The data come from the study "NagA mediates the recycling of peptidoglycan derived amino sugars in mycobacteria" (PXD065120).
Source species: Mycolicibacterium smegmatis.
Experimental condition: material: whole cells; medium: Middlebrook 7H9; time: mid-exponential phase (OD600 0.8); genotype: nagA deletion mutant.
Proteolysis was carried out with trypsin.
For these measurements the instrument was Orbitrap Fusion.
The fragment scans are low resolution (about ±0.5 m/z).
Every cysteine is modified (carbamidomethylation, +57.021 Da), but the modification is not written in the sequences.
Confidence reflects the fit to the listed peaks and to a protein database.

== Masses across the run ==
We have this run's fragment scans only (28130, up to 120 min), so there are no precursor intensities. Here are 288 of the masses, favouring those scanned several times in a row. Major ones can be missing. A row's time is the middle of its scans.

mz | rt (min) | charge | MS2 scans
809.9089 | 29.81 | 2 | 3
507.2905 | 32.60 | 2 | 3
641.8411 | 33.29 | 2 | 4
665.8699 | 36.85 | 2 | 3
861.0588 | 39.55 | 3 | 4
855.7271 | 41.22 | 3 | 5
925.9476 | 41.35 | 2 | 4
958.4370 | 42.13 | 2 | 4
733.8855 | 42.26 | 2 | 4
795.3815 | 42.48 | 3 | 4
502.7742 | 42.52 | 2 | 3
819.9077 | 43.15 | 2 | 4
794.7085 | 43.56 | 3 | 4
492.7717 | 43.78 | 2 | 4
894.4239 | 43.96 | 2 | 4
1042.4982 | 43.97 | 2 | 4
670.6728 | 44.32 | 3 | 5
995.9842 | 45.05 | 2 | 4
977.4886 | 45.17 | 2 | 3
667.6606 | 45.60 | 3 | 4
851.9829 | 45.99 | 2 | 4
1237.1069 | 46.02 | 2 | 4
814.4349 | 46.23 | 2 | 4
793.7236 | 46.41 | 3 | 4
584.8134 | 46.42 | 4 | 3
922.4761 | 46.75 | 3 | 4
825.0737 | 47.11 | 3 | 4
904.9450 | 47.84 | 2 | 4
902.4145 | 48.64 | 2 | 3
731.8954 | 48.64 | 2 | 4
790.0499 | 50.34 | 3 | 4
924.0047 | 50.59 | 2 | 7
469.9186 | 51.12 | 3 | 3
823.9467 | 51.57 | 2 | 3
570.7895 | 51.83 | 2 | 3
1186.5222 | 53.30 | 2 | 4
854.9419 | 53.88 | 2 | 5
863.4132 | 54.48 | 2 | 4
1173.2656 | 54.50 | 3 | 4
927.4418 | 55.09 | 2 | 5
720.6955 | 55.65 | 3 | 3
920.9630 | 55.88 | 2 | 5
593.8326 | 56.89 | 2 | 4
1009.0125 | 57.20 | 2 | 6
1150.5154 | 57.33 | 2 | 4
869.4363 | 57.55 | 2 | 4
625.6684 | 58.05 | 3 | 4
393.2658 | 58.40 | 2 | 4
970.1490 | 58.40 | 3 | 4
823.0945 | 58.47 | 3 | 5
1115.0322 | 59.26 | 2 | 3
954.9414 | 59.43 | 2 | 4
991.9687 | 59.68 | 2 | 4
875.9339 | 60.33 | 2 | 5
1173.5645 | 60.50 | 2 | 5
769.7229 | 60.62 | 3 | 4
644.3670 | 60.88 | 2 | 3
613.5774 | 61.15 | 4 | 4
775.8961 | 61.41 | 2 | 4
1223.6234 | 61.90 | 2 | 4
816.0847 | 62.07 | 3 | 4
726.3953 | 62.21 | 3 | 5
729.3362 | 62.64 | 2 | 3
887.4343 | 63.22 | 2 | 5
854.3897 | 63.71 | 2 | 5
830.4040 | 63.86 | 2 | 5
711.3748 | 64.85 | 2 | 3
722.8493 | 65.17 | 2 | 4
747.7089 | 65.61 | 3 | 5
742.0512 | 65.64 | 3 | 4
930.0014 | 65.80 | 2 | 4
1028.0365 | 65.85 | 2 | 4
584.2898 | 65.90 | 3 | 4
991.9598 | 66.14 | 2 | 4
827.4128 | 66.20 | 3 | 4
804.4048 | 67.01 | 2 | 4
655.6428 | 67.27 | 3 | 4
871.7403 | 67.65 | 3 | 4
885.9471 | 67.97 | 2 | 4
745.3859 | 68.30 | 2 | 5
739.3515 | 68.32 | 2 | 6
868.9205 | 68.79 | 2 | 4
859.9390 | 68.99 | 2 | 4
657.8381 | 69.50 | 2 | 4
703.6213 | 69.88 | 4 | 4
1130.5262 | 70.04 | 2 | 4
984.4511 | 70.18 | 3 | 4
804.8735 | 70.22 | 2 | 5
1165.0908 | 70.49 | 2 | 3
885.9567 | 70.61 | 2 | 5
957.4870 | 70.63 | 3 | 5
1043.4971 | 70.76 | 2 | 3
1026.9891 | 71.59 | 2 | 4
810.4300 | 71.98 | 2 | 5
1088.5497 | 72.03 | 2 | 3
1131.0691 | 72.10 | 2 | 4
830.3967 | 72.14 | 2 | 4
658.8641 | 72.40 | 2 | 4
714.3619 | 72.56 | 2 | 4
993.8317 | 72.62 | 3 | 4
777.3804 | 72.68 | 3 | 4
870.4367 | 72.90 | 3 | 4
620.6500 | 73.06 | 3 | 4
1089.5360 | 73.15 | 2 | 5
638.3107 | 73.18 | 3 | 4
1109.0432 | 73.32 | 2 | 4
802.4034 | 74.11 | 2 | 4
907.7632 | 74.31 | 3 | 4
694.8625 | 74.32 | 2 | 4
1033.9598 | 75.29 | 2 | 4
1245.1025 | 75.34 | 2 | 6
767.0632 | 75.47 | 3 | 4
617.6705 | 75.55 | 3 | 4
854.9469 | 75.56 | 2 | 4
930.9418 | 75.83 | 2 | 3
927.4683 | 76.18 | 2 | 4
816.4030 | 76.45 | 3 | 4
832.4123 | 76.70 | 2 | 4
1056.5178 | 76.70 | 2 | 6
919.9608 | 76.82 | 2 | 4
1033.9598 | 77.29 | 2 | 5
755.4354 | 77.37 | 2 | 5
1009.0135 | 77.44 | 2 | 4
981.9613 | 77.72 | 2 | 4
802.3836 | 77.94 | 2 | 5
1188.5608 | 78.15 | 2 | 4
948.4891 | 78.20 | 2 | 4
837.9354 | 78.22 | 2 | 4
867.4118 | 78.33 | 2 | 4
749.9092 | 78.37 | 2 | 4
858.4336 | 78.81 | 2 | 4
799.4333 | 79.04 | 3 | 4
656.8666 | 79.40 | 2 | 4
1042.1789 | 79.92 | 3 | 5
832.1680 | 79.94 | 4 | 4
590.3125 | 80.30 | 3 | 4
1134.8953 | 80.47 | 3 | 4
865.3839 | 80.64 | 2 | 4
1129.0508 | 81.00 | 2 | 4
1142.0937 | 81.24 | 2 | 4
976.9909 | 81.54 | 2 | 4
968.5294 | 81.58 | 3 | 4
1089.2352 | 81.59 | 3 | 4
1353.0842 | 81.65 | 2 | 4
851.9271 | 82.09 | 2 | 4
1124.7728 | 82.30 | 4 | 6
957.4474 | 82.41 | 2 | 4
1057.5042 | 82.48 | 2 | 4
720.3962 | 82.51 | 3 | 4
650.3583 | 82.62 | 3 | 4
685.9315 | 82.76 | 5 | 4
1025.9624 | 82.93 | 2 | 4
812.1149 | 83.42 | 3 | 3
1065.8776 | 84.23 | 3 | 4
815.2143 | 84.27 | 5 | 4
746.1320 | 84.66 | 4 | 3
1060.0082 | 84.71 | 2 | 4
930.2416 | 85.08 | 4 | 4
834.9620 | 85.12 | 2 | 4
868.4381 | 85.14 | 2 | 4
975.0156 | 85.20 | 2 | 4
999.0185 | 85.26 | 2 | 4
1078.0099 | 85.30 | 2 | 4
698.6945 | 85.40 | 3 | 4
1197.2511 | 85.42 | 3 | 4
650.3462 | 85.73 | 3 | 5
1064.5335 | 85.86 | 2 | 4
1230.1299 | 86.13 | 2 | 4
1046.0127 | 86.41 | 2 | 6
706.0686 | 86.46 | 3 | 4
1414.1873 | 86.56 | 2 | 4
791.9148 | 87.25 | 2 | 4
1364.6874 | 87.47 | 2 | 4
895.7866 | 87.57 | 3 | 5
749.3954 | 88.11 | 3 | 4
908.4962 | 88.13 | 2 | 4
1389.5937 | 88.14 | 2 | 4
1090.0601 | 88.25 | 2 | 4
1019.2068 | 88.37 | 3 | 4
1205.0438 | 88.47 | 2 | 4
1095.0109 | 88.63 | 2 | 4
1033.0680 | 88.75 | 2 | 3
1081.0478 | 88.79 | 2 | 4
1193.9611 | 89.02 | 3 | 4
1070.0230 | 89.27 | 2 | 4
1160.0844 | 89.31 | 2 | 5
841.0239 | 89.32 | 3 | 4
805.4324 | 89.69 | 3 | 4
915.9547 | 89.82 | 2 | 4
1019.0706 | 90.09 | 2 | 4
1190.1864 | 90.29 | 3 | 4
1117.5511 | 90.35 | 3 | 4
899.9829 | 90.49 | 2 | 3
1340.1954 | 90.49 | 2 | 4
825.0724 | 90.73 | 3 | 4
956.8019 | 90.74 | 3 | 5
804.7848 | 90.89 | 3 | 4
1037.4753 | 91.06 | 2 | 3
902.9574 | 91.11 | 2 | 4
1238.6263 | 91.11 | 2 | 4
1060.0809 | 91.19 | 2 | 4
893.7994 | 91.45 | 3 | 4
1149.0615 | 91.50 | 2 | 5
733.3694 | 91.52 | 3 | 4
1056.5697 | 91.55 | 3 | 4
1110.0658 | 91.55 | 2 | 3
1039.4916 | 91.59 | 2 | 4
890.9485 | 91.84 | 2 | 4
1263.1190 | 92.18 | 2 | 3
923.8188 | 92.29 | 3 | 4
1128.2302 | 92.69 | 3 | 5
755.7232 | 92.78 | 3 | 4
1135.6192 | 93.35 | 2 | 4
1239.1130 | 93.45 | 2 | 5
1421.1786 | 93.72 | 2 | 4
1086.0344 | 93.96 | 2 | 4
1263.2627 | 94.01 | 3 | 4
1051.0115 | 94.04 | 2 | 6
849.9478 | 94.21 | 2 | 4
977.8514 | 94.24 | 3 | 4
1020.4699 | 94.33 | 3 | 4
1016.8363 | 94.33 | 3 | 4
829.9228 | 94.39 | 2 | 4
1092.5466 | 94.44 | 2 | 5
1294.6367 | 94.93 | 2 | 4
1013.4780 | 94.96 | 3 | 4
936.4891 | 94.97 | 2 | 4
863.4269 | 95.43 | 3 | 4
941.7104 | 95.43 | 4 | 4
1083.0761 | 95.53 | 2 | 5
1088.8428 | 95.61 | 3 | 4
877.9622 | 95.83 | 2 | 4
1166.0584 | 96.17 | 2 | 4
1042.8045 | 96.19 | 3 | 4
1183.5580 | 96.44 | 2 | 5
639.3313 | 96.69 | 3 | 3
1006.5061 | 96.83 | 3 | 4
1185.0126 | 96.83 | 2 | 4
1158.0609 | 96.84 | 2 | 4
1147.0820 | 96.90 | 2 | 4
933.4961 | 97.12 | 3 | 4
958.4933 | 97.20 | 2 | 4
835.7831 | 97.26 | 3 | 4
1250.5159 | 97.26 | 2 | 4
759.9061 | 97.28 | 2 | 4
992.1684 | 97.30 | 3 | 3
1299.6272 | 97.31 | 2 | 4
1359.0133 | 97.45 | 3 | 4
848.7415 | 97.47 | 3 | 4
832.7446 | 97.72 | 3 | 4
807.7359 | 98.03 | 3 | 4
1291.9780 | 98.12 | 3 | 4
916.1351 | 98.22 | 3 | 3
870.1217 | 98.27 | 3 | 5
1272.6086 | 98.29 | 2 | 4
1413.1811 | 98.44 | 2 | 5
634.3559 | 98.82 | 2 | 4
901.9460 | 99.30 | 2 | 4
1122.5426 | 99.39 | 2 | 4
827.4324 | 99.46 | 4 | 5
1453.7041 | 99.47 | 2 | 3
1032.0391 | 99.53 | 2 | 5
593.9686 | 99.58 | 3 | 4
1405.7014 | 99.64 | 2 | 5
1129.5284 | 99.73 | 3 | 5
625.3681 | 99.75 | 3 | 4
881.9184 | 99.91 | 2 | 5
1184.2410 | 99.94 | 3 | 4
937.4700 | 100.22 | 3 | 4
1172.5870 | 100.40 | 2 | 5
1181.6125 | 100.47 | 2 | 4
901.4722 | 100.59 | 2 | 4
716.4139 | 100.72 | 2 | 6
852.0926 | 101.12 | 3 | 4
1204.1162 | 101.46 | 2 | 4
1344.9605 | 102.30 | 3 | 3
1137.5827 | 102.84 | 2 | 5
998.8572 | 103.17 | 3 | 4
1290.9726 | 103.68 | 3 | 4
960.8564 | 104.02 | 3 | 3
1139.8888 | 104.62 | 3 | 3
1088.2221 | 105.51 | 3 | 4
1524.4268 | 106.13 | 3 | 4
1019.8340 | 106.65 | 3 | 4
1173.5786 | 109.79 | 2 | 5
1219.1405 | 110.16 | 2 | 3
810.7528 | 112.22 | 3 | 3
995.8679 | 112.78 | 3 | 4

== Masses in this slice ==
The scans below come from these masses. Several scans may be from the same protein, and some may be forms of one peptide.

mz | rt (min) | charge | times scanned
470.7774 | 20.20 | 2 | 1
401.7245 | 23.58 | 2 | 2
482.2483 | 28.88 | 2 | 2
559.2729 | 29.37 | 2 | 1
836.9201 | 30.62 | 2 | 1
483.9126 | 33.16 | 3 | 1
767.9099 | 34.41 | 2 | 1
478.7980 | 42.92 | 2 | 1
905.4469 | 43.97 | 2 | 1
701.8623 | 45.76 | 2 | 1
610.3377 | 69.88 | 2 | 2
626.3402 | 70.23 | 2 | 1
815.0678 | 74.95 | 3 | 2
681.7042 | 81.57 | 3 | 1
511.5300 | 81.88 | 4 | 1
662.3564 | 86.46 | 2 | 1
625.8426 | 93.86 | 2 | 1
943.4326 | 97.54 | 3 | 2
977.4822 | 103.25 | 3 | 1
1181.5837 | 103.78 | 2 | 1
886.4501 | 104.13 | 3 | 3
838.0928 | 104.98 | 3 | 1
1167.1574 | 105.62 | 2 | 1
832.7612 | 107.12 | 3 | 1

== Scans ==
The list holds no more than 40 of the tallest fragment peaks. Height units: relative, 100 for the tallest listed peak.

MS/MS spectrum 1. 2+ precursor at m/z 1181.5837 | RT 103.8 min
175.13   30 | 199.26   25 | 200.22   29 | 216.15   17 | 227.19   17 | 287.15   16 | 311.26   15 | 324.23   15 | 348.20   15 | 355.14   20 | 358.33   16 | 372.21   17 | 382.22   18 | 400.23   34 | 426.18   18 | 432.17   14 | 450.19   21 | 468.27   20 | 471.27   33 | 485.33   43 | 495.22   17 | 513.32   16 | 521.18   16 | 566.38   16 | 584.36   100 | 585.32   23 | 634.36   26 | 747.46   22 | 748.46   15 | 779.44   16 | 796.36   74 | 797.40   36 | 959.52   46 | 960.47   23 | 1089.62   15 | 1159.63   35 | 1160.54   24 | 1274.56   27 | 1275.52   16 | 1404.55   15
Interpretation: LLASGAAYIVEDAEYPDVYFR
Probability: 0.99
Protein: L-cysteine:1D-myo-inositol 2-amino-2-deoxy-alpha-D-glucopyranoside ligase (mshC, A0QZY0)
Assignments:
ion	m/z
y1	175.13
a2	199.26
b2	227.19
y3-NH3	468.27
y3	485.33
b6-H2O	495.22
b6	513.32
b7-H2O	566.38
y4 or b7	584.36
b8	747.46
y6-NH3	779.44
y6	796.36
y6 isotope	797.40
y7	959.52
y7 isotope	960.47
y9	1159.63
y9 isotope	1160.54
y10	1274.56
y10 isotope	1275.52

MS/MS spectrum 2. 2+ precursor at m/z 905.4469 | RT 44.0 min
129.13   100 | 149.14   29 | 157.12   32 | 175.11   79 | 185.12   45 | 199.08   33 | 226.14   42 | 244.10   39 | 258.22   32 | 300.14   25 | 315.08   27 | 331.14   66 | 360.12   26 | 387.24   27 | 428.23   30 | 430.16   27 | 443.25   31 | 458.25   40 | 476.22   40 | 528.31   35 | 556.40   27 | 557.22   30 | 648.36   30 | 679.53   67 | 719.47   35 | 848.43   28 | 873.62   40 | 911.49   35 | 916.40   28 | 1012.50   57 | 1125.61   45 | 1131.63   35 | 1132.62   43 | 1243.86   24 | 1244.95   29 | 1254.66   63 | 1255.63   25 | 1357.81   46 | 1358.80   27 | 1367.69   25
Interpretation: KDQAIEITSEEVYER
Probability: 0.99
Protein: Cyclopropane-fatty-acyl-phospholipid synthase 1 (MSMEG_1205, A0QRQ9)
Assignments:
ion	m/z
y1-H2O	157.12
y1	175.11
b2-H2O	226.14
b2	244.10
b4	443.25
a5	528.31
b5	556.40
y7	911.49
y8	1012.50
y9	1125.61
y10	1254.66
y10 isotope	1255.63
y11	1367.69

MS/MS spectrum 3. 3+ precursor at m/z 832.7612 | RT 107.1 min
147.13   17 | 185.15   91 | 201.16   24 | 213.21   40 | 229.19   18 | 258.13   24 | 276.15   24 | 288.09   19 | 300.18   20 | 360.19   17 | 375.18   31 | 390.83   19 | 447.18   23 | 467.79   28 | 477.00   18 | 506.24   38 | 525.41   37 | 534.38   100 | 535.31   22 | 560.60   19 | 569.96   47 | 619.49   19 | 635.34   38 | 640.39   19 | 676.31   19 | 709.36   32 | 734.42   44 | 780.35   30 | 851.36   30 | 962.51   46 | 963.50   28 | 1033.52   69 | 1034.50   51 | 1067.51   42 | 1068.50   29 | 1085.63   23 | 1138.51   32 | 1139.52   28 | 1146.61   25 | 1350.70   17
Interpretation: VLPPHDYVAATDAIAEVVEMVEK
Probability: 0.99
Protein: L-cysteine:1D-myo-inositol 2-amino-2-deoxy-alpha-D-glucopyranoside ligase (mshC, A0QZY0)
Assignments:
ion	m/z
y1	147.13
a2	185.15
b2	213.21
y2-H2O	258.13
y2	276.15
y3	375.18
y4	506.24
y5	635.34
b12 2+	640.39
b13 2+	676.31
y6	734.42
y8	962.51
y8 isotope	963.50
y9	1033.52
y9 isotope	1034.50
y10	1146.61
b13	1350.70

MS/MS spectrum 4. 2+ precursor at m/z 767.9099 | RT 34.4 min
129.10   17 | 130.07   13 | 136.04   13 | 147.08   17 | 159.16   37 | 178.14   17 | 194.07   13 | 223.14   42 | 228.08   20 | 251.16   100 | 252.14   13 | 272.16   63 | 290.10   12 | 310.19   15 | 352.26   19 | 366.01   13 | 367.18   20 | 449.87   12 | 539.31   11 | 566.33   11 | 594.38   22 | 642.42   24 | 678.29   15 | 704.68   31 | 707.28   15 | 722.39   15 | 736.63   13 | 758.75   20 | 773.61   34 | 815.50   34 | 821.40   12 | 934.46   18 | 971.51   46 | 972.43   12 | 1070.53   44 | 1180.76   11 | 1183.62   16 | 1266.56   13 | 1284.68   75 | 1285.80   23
Interpretation: HLTLVGVHNYEPR
Probability: 0.99
Protein: alcohol dehydrogenase (MSMEI_4296, I7G535)
Assignments:
ion	m/z
imm Y	136.04
a2	223.14
b2	251.16
y2	272.16
b3	352.26
y5	678.29
precursor-H2O 2+	758.75
y6	815.50
y8	971.51
y8 isotope	972.43
y9	1070.53
y10	1183.62
y11-H2O	1266.56
y11	1284.68
y11 isotope	1285.80

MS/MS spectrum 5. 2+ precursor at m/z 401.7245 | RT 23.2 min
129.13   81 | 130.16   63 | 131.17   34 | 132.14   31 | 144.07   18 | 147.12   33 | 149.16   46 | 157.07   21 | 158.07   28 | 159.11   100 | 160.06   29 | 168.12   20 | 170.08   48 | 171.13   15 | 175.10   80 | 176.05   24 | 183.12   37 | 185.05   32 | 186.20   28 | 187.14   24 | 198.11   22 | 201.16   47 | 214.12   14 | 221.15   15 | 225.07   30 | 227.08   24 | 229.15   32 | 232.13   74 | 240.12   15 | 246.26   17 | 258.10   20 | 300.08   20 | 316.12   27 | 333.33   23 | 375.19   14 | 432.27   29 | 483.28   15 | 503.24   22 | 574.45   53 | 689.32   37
Interpretation: LDAAVSAR
Probability: 0.99
Protein: Orotidine 5'-phosphate decarboxylase (pyrF, O08323)
Assignments:
ion	m/z
y1-H2O	157.07
y1-NH3	158.07
y1	175.10
a2	201.16
b2	229.15
y2	246.26
b3	300.08
y3	333.33
y4	432.27
y5	503.24
y6	574.45
y7	689.32

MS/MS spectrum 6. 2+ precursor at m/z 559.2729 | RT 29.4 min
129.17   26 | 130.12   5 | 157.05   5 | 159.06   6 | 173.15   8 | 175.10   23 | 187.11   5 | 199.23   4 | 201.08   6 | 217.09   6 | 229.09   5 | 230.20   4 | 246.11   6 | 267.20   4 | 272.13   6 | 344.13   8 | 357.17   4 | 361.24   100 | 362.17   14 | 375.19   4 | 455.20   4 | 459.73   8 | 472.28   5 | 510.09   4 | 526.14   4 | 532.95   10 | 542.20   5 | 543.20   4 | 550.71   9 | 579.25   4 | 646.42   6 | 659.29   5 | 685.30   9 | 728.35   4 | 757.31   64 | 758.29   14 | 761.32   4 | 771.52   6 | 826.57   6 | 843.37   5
Interpretation: AERDGIDWR
Probability: 0.99
Protein: L-cysteine:1D-myo-inositol 2-amino-2-deoxy-alpha-D-glucopyranoside ligase (mshC, A0QZY0)
Assignments:
ion	m/z
y1-H2O	157.05
imm W	159.06
a2	173.15
y1	175.10
b2	201.08
y2-NH3	344.13
b3	357.17
y2	361.24
y2 isotope	362.17
b4-NH3	455.20
y7 2+	459.73
b4	472.28
y5	646.42
b7	757.31
b7 isotope	758.29
y6	761.32

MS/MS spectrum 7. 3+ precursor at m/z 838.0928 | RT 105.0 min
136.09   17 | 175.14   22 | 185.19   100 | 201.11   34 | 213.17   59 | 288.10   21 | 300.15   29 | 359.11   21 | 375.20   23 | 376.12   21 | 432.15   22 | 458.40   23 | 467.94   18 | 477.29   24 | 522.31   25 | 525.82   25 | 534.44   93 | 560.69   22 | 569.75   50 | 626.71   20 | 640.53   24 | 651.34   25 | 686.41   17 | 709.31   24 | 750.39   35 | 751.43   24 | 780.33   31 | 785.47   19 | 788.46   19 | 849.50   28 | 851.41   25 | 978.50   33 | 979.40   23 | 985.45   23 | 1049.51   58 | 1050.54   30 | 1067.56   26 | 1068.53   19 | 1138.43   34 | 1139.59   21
Relative to scan 3, the neutral mass is about 15.99 Da heavier. Shared peaks include that scan's b2, b12 2+ and y3. Shifted by that mass: scan 3's y4 to 522.31, y5 to 651.34, y6 to 750.39, y8 to 978.50, y9 to 1049.51.
Interpretation: VLPPHDYVAATDAIAEVVEM[Oxidation]VEK
Probability: 0.90
Protein: L-cysteine:1D-myo-inositol 2-amino-2-deoxy-alpha-D-glucopyranoside ligase (mshC, A0QZY0)
Assignments:
ion	m/z
imm Y	136.09
a2	185.19
b2	213.17
y3	375.20
y4	522.31
b12 2+	640.53
y5	651.34
y6	750.39
y7	849.50
y8	978.50
y8 isotope	979.40
y18 2+	985.45
y9	1049.51
y9 isotope	1050.54

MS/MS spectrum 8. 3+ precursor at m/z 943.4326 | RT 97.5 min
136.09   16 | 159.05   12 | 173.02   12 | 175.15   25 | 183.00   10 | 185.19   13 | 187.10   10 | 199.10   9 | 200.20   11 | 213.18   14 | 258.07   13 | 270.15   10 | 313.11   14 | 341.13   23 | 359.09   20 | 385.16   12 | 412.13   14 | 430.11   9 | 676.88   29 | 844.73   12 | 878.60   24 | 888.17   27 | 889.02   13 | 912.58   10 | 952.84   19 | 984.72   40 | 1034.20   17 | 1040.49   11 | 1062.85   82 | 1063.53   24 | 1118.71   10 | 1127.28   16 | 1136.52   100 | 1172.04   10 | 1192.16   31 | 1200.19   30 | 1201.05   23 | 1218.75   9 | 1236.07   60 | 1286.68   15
Interpretation: ADATAQFGYESGYDRDTMLTLFAER
Probability: 0.90
Protein: L-cysteine:1D-myo-inositol 2-amino-2-deoxy-alpha-D-glucopyranoside ligase (mshC, A0QZY0)
Assignments:
ion	m/z
imm Y	136.09
a2	159.05
y1	175.15
b2	187.10
b3	258.07
b4-H2O	341.13
b4	359.09
b5-H2O	412.13
b5	430.11
y11 2+	676.88
y14 2+	844.73
y15 2+	888.17
y16 2+	952.84
y17 2+	1034.20
y18 2+	1062.85
y9-H2O	1063.53
y20 2+	1200.19
b22-H2O 2+	1218.75

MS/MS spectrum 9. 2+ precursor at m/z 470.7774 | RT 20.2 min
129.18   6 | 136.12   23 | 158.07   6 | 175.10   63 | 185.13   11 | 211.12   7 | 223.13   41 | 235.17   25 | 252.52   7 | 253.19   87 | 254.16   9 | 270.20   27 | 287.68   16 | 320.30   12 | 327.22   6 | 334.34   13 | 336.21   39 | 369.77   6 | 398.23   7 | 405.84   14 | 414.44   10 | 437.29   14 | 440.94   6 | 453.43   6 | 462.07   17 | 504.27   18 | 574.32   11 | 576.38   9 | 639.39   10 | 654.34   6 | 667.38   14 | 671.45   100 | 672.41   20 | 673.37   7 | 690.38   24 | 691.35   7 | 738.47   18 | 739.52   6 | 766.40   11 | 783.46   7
Interpretation: LRPHYVR
Probability: 0.99
Protein: Cyclopropane-fatty-acyl-phospholipid synthase 1 (MSMEG_1205, A0QRQ9)
Assignments:
ion	m/z
imm Y	136.12
y1-NH3	158.07
y1	175.10
b2-NH3	253.19
b2	270.20
y4 2+	287.68
b5 2+	334.34
y5 2+	336.21
y6 2+	414.44
y3	437.29
precursor-H2O 2+	462.07
b4	504.27
y4	574.32
a5	639.39
y5-NH3	654.34
b5	667.38
y5	671.45
y5 isotope	672.41
a6	738.47
b6	766.40

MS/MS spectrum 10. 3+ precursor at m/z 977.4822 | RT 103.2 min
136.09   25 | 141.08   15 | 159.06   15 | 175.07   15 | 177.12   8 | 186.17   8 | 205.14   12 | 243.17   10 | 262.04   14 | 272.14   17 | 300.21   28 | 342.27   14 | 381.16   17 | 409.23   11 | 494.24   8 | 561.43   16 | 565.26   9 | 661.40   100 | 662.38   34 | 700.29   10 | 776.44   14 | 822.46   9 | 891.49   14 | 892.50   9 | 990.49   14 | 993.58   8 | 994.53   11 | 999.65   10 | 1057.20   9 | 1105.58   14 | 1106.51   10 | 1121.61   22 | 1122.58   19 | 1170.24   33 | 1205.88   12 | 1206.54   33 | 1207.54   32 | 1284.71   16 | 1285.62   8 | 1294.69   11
Interpretation: LWLDAGHTVQYVQNVTDVDDPLFER
Probability: 0.90
Protein: L-cysteine:1D-myo-inositol 2-amino-2-deoxy-alpha-D-glucopyranoside ligase (mshC, A0QZY0)
Assignments:
ion	m/z
imm Y	136.09
imm W	159.06
y1	175.07
a2	272.14
b2	300.21
b10 2+	561.43
y5	661.40
y5 isotope	662.38
y6	776.44
y7	891.49
y7 isotope	892.50
y8	990.49
b9	993.58
y9	1105.58
y9 isotope	1106.51
b10	1121.61
b10 isotope	1122.58
y10	1206.54
y10 isotope	1207.54
b11	1284.71
b11 isotope	1285.62

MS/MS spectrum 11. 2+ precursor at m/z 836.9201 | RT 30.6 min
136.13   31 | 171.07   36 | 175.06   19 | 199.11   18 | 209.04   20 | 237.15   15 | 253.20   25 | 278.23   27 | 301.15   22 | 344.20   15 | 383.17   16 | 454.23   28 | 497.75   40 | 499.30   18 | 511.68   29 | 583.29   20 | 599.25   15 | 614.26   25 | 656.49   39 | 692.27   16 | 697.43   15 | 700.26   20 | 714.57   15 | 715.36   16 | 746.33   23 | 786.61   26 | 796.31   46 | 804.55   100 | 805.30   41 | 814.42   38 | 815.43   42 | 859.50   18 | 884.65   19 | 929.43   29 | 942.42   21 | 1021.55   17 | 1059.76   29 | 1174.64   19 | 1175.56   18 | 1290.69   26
Interpretation: TPYHDTVIYEAHVK
Probability: 0.99
Protein: Glycogen debranching enzyme GlgX (glgX, A0QX62)
Assignments:
ion	m/z
imm Y	136.13
a2	171.07
b2	199.11
b3-H2O	344.20
y3	383.17
y4	454.23
b4	499.30
y5	583.29
b5	614.26
y11 2+	656.49
b6-H2O	697.43
b12 2+	714.57
b6	715.36
y6	746.33
y13 2+	786.61
b7-H2O	796.31
b7	814.42
y7	859.50
y9	1059.76
y10	1174.64
y10 isotope	1175.56
b11	1290.69

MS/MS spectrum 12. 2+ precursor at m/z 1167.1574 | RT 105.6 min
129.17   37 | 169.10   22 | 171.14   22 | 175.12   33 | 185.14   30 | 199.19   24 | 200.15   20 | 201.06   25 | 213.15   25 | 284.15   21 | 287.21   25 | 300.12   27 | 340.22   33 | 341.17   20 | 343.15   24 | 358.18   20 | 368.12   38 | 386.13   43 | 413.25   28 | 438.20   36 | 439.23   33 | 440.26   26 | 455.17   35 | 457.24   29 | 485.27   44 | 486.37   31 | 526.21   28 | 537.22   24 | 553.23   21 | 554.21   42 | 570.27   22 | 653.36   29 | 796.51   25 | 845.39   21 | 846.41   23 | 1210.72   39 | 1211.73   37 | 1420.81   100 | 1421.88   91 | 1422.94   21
Interpretation: GGGDVVIESVPLPVLQTGEVLVR
Probability: 0.90
Protein: alcohol dehydrogenase (MSMEI_4296, I7G535)
Assignments:
ion	m/z
y1	175.12
b4	287.21
a5	358.18
b5-H2O	368.12
b5	386.13
a6	457.24
b6	485.27
y4	486.37
a7	570.27
y12-H2O 2+	653.36
b9-H2O	796.51
y11	1210.72
y11 isotope	1211.73
y13	1420.81
y13 isotope	1421.88

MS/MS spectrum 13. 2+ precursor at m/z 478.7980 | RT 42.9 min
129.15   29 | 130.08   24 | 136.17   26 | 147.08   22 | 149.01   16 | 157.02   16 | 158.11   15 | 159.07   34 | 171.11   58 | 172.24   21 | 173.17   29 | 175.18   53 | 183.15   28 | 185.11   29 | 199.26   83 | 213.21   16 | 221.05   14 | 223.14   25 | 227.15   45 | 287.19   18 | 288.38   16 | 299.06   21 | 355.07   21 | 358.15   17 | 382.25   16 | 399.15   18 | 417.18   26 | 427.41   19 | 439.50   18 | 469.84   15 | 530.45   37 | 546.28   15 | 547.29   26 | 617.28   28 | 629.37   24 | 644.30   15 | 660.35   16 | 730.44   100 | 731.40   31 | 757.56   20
Interpretation: ILTVLQGGR
Probability: 0.99
Protein: Glycerol operon regulatory protein (MSMEG_2125, A0QU95)
Assignments:
ion	m/z
y1	175.18
a2	199.26
b2	227.15
y4	417.18
b4	427.41
precursor-H2O 2+	469.84
y5	530.45
y6	629.37
y7	730.44
y7 isotope	731.40

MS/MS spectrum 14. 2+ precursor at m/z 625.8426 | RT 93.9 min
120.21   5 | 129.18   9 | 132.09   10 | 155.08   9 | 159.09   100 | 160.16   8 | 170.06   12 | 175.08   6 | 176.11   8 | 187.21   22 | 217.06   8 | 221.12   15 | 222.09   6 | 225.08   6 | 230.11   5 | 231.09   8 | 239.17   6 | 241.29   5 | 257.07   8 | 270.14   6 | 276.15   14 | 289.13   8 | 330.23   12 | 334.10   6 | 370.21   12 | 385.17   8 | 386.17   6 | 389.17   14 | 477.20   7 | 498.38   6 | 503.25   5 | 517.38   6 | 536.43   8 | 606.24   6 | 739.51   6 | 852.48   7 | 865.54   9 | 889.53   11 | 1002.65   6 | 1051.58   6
Interpretation: FTIGLLWSGEK
Probability: 0.90
Protein: Conserved membrane protein (MSMEI_6246, I7GAS2)
Assignments:
ion	m/z
y1-H2O	129.18
imm W	159.09
a2	221.12
b2-H2O	231.09
y2	276.15
a3	334.10
y5	606.24
y8	889.53
y9	1002.65

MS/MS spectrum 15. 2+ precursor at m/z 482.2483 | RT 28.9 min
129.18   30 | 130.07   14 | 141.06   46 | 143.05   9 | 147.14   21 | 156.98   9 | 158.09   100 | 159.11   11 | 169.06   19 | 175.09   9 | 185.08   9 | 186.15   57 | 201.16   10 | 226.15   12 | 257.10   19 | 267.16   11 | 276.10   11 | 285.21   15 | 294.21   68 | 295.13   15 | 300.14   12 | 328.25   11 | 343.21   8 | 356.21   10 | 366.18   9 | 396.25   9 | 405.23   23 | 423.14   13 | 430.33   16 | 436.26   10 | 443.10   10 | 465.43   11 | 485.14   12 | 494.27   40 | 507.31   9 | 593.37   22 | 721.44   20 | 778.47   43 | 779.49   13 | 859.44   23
Interpretation: NAGGAVAEFK
Probability: 0.99
Protein: Glycogen debranching enzyme GlgX (glgX, A0QX62)
Assignments:
ion	m/z
y1-H2O	129.18
y1	147.14
a2	158.09
b2-NH3	169.06
b2	186.15
b3-NH3	226.15
y2-H2O	276.10
y2	294.21
b4	300.14
a5	343.21
y3-H2O	405.23
y3	423.14
y4	494.27
y5	593.37
y7	721.44
y8	778.47
y8 isotope	779.49

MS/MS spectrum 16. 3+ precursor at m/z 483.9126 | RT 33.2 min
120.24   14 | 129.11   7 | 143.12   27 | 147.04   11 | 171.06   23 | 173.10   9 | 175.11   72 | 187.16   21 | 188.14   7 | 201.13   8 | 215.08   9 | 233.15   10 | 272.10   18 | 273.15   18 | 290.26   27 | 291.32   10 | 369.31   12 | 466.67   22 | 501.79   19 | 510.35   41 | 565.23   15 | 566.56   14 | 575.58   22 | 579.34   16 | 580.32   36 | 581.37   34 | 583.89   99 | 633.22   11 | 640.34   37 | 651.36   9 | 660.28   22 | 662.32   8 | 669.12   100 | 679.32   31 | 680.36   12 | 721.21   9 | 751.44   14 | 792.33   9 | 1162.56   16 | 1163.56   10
Interpretation: LGLFSGHYREDR
Probability: 0.99
Protein: L-cysteine:1D-myo-inositol 2-amino-2-deoxy-alpha-D-glucopyranoside ligase (mshC, A0QZY0)
Assignments:
ion	m/z
imm F	120.24
a2	143.12
b2	171.06
y1	175.11
y3-H2O 2+	201.13
y2-H2O	272.10
y2-NH3	273.15
y2	290.26
y7 2+	466.67
y8 2+	510.35
y9 2+	583.89
y10 2+	640.34
y11 2+	669.12

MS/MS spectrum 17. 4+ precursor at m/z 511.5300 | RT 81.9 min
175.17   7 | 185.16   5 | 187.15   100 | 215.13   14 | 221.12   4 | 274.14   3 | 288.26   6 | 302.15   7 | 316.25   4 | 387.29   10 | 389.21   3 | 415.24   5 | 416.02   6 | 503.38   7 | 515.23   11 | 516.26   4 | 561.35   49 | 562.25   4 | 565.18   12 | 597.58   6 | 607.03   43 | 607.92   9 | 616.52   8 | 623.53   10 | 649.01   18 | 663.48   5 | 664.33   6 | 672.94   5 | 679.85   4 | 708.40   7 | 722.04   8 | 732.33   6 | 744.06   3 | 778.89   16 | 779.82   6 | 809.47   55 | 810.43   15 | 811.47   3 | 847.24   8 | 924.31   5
Interpretation: VPGPHLDDLRDELAGAVLR
Probability: 0.99
Protein: P40 protein (MSMEG_0261, A0QP38)
Assignments:
ion	m/z
y1	175.17
y2	288.26
y3	387.29
y5	515.23
y5 isotope	516.26
y15 3+	565.18
y11 2+	607.03
y18 3+	649.01
b12 2+	672.94
y13 2+	722.04
y14 2+	778.89
y15 2+	847.24
y17 2+	924.31

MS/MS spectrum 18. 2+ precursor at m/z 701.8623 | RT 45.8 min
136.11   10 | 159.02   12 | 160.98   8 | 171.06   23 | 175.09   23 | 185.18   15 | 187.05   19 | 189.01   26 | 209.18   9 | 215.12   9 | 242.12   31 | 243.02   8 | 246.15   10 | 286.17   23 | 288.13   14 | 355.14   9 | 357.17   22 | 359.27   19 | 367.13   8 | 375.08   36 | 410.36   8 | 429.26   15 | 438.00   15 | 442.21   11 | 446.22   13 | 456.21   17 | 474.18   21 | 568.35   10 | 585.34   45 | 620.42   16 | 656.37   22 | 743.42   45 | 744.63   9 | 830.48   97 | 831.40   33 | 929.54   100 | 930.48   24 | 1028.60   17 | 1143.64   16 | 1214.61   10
Interpretation: STADVVSSAPELAR
Probability: 0.99
Protein: P40 protein (MSMEG_0261, A0QP38)
Assignments:
ion	m/z
a2	160.98
b2-H2O	171.06
y1	175.09
b2	189.01
b3-H2O	242.12
y2	246.15
b4-H2O	357.17
y3	359.27
b4	375.08
a5	446.22
b5-H2O	456.21
b5	474.18
y5-NH3	568.35
y5	585.34
y6	656.37
y7	743.42
y8	830.48
y8 isotope	831.40
y9	929.54
y9 isotope	930.48
y10	1028.60
y11	1143.64
y12	1214.61

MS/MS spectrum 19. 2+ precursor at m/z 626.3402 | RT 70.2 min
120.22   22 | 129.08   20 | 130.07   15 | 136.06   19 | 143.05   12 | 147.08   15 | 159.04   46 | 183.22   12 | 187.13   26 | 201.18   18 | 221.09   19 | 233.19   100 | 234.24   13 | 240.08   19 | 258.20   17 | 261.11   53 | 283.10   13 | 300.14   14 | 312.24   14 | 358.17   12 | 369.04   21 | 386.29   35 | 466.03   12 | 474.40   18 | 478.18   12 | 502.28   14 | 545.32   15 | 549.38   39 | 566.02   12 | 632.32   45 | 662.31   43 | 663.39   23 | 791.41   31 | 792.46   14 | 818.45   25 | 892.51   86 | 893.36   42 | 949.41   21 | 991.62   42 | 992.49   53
Interpretation: FIVTEIYPGGR
Probability: 0.99
Protein: Cyclopropane-fatty-acyl-phospholipid synthase 1 (MSMEG_1205, A0QRQ9)
Assignments:
ion	m/z
imm Y	136.06
a2	233.19
b2	261.11
y4	386.29
y5	549.38
y6	662.31
y6 isotope	663.39
y7	791.41
y7 isotope	792.46
y8	892.51
y8 isotope	893.36
y9	991.62

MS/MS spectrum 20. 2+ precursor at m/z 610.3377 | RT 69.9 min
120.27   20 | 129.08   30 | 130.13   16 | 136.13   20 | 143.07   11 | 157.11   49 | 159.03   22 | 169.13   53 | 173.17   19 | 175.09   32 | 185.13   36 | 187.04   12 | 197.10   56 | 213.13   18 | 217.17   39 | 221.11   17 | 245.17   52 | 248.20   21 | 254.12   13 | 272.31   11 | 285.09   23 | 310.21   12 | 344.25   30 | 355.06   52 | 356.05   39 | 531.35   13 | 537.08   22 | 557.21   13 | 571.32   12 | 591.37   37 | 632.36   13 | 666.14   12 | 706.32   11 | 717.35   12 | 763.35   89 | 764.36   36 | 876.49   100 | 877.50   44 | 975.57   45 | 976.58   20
Interpretation: FPVIGDTLTTR
Probability: 0.99
Protein: P40 protein (MSMEG_0261, A0QP38)
Assignments:
ion	m/z
y1-H2O	157.11
y1	175.09
a2	217.17
b2	245.17
b3	344.25
y10 2+	537.08
y5	591.37
y6	706.32
y7	763.35
y7 isotope	764.36
y8	876.49
y8 isotope	877.50
y9	975.57
y9 isotope	976.58

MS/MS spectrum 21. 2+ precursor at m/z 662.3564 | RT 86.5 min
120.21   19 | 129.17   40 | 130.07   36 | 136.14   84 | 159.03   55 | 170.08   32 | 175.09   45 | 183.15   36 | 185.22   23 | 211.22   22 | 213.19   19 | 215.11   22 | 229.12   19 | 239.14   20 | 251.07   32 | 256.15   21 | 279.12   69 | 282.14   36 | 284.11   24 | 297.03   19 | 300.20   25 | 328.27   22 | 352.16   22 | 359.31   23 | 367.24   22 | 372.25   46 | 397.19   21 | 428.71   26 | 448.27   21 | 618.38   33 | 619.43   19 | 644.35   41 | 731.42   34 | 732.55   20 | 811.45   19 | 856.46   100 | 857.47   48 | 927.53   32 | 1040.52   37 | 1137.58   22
Interpretation: WPLAPDAVDALR
Probability: 0.99
Protein: Glycerol operon regulatory protein (MSMEG_2125, A0QU95)
Assignments:
ion	m/z
y1	175.09
a2	256.15
b2	284.11
y3	359.31
b3	397.19
y8 2+	428.71
y6	644.35
y8	856.46
y8 isotope	857.47
y9	927.53
y10	1040.52
y11	1137.58

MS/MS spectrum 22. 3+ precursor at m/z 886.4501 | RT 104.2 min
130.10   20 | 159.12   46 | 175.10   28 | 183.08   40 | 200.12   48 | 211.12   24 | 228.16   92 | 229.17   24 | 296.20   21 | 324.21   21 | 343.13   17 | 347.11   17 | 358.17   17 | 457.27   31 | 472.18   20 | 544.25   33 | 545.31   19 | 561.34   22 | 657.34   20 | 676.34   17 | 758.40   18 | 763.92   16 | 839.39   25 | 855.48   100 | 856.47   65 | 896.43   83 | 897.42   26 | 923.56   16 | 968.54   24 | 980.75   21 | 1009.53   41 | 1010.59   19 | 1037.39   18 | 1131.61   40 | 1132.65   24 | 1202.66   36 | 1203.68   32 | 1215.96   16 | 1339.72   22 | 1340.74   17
Interpretation: INLDEIDGYVWHAYLPTISPGQR
Probability: 0.99
Protein: Glycogen debranching enzyme GlgX (glgX, A0QX62)
Assignments:
ion	m/z
imm W	159.12
y1	175.10
a2	200.12
b2-NH3	211.12
b2	228.16
b3-NH3	324.21
y3-NH3	343.13
y4	457.27
y5	544.25
y6	657.34
y7	758.40
y8	855.48
y8 isotope	856.47
y9	968.54
y17 2+	980.75
y18 2+	1037.39
y10	1131.61
y11	1202.66
y11 isotope	1203.68
y21 2+	1215.96
y12	1339.72
y12 isotope	1340.74

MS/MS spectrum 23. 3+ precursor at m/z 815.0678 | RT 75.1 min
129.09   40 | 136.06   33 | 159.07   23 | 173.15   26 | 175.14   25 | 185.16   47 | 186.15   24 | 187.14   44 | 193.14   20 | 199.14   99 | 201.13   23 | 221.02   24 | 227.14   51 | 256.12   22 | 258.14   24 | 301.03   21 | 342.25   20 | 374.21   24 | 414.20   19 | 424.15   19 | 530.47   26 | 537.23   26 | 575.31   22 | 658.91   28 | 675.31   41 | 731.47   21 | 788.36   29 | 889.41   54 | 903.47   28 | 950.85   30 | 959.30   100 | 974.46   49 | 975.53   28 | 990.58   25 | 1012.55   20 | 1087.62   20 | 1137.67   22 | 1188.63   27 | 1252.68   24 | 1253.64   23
Interpretation: LLDGQPEFYKDFTGTGNSLNAR
Probability: 0.90
Protein: Glycogen debranching enzyme GlgX (glgX, A0QX62)
Assignments:
ion	m/z
imm Y	136.06
y1	175.14
a2	199.14
b2	227.14
b3	342.25
y7	731.47
y9	889.41
y17 2+	959.30
y10	990.58
y11	1137.67
y12	1252.68
y12 isotope	1253.64

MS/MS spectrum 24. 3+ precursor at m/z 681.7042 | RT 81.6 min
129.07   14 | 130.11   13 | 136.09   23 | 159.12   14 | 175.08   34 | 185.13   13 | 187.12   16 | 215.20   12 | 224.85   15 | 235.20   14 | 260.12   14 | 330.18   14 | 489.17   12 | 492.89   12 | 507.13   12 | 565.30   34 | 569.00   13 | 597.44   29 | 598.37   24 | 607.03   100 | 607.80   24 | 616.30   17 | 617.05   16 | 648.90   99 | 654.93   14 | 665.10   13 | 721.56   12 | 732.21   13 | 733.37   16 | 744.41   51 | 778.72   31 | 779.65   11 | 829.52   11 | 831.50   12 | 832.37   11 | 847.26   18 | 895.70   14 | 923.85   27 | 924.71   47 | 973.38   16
Same neutral mass as scan 17, at another charge and at about the same time. Shared peaks include scan 17's y1, y11 2+, y14 2+, y15 2+, y15 3+, y17 2+ and y18 3+.
Interpretation: VPGPHLDDLRDELAGAVLR
Probability: 0.90
Protein: P40 protein (MSMEG_0261, A0QP38)
Assignments:
ion	m/z
y1	175.08
y15 3+	565.30
y16 3+	597.44
y11 2+	607.03
y18 3+	648.90
y14 2+	778.72
b8	831.50
y15 2+	847.26
y16 2+	895.70
y17 2+	923.85

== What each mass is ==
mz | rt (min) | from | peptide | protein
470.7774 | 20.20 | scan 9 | LRPHYVR | Cyclopropane-fatty-acyl-phospholipid synthase 1 (A0QRQ9)
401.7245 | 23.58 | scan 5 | LDAAVSAR | pyrF
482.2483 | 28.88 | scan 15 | NAGGAVAEFK | glgX
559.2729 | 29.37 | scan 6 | AERDGIDWR | mshC
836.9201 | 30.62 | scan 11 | TPYHDTVIYEAHVK | glgX
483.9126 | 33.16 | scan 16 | LGLFSGHYREDR | mshC
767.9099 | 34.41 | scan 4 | HLTLVGVHNYEPR | alcohol dehydrogenase (I7G535)
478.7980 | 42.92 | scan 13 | ILTVLQGGR | Glycerol operon regulatory protein (A0QU95)
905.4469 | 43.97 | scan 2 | KDQAIEITSEEVYER | Cyclopropane-fatty-acyl-phospholipid synthase 1 (A0QRQ9)
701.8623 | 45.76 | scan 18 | STADVVSSAPELAR | P40 protein (A0QP38)
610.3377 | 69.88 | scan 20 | FPVIGDTLTTR | P40 protein (A0QP38)
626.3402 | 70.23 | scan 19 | FIVTEIYPGGR | Cyclopropane-fatty-acyl-phospholipid synthase 1 (A0QRQ9)
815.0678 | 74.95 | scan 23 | LLDGQPEFYKDFTGTGNSLNAR | glgX
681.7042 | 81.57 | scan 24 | VPGPHLDDLRDELAGAVLR | P40 protein (A0QP38)
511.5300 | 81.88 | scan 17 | VPGPHLDDLRDELAGAVLR | P40 protein (A0QP38)
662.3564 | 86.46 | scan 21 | WPLAPDAVDALR | Glycerol operon regulatory protein (A0QU95)
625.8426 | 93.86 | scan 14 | FTIGLLWSGEK | Conserved membrane protein (I7GAS2)
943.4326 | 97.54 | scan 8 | ADATAQFGYESGYDRDTMLTLFAER | mshC
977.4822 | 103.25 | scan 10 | LWLDAGHTVQYVQNVTDVDDPLFER | mshC
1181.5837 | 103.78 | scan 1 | LLASGAAYIVEDAEYPDVYFR | mshC
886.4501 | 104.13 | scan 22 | INLDEIDGYVWHAYLPTISPGQR | glgX
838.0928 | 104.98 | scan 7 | VLPPHDYVAATDAIAEVVEM[Oxidation]VEK | mshC
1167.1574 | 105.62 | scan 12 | GGGDVVIESVPLPVLQTGEVLVR | alcohol dehydrogenase (I7G535)
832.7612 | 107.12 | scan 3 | VLPPHDYVAATDAIAEVVEMVEK | mshC

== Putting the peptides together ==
- Scans 1, 3, 6, 7, 8, 10 and 16: 6 peptides of L-cysteine:1D-myo-inositol 2-amino-2-deoxy-alpha-D-glucopyranoside ligase (mshC, A0QZY0). These scans cover residues 68-101, 120-188 and 315-326 of its 412 residues.
- Scans 2, 9 and 19: 3 peptides of Cyclopropane-fatty-acyl-phospholipid synthase 1 (MSMEG_1205, A0QRQ9). These scans cover residues 211-221, 245-251 and 264-278 of its 307 residues.
- Scans 4 and 12: 2 peptides of alcohol dehydrogenase (MSMEI_4296, I7G535). These scans cover residues 25-47 and 299-311 of its 360 residues.
- Scans 11, 15, 22 and 23: 4 peptides of Glycogen debranching enzyme GlgX (glgX, A0QX62). These scans cover residues 58-80, 165-178, 257-266 and 311-332 of its 718 residues.
- Scans 13 and 21: 2 peptides of Glycerol operon regulatory protein (MSMEG_2125, A0QU95). These scans cover residues 11-19 and 217-228 of its 248 residues.
- Scans 17, 18, 20 and 24: 3 peptides of P40 protein (MSMEG_0261, A0QP38). These scans cover residues 100-110 and 193-225 of its 330 residues.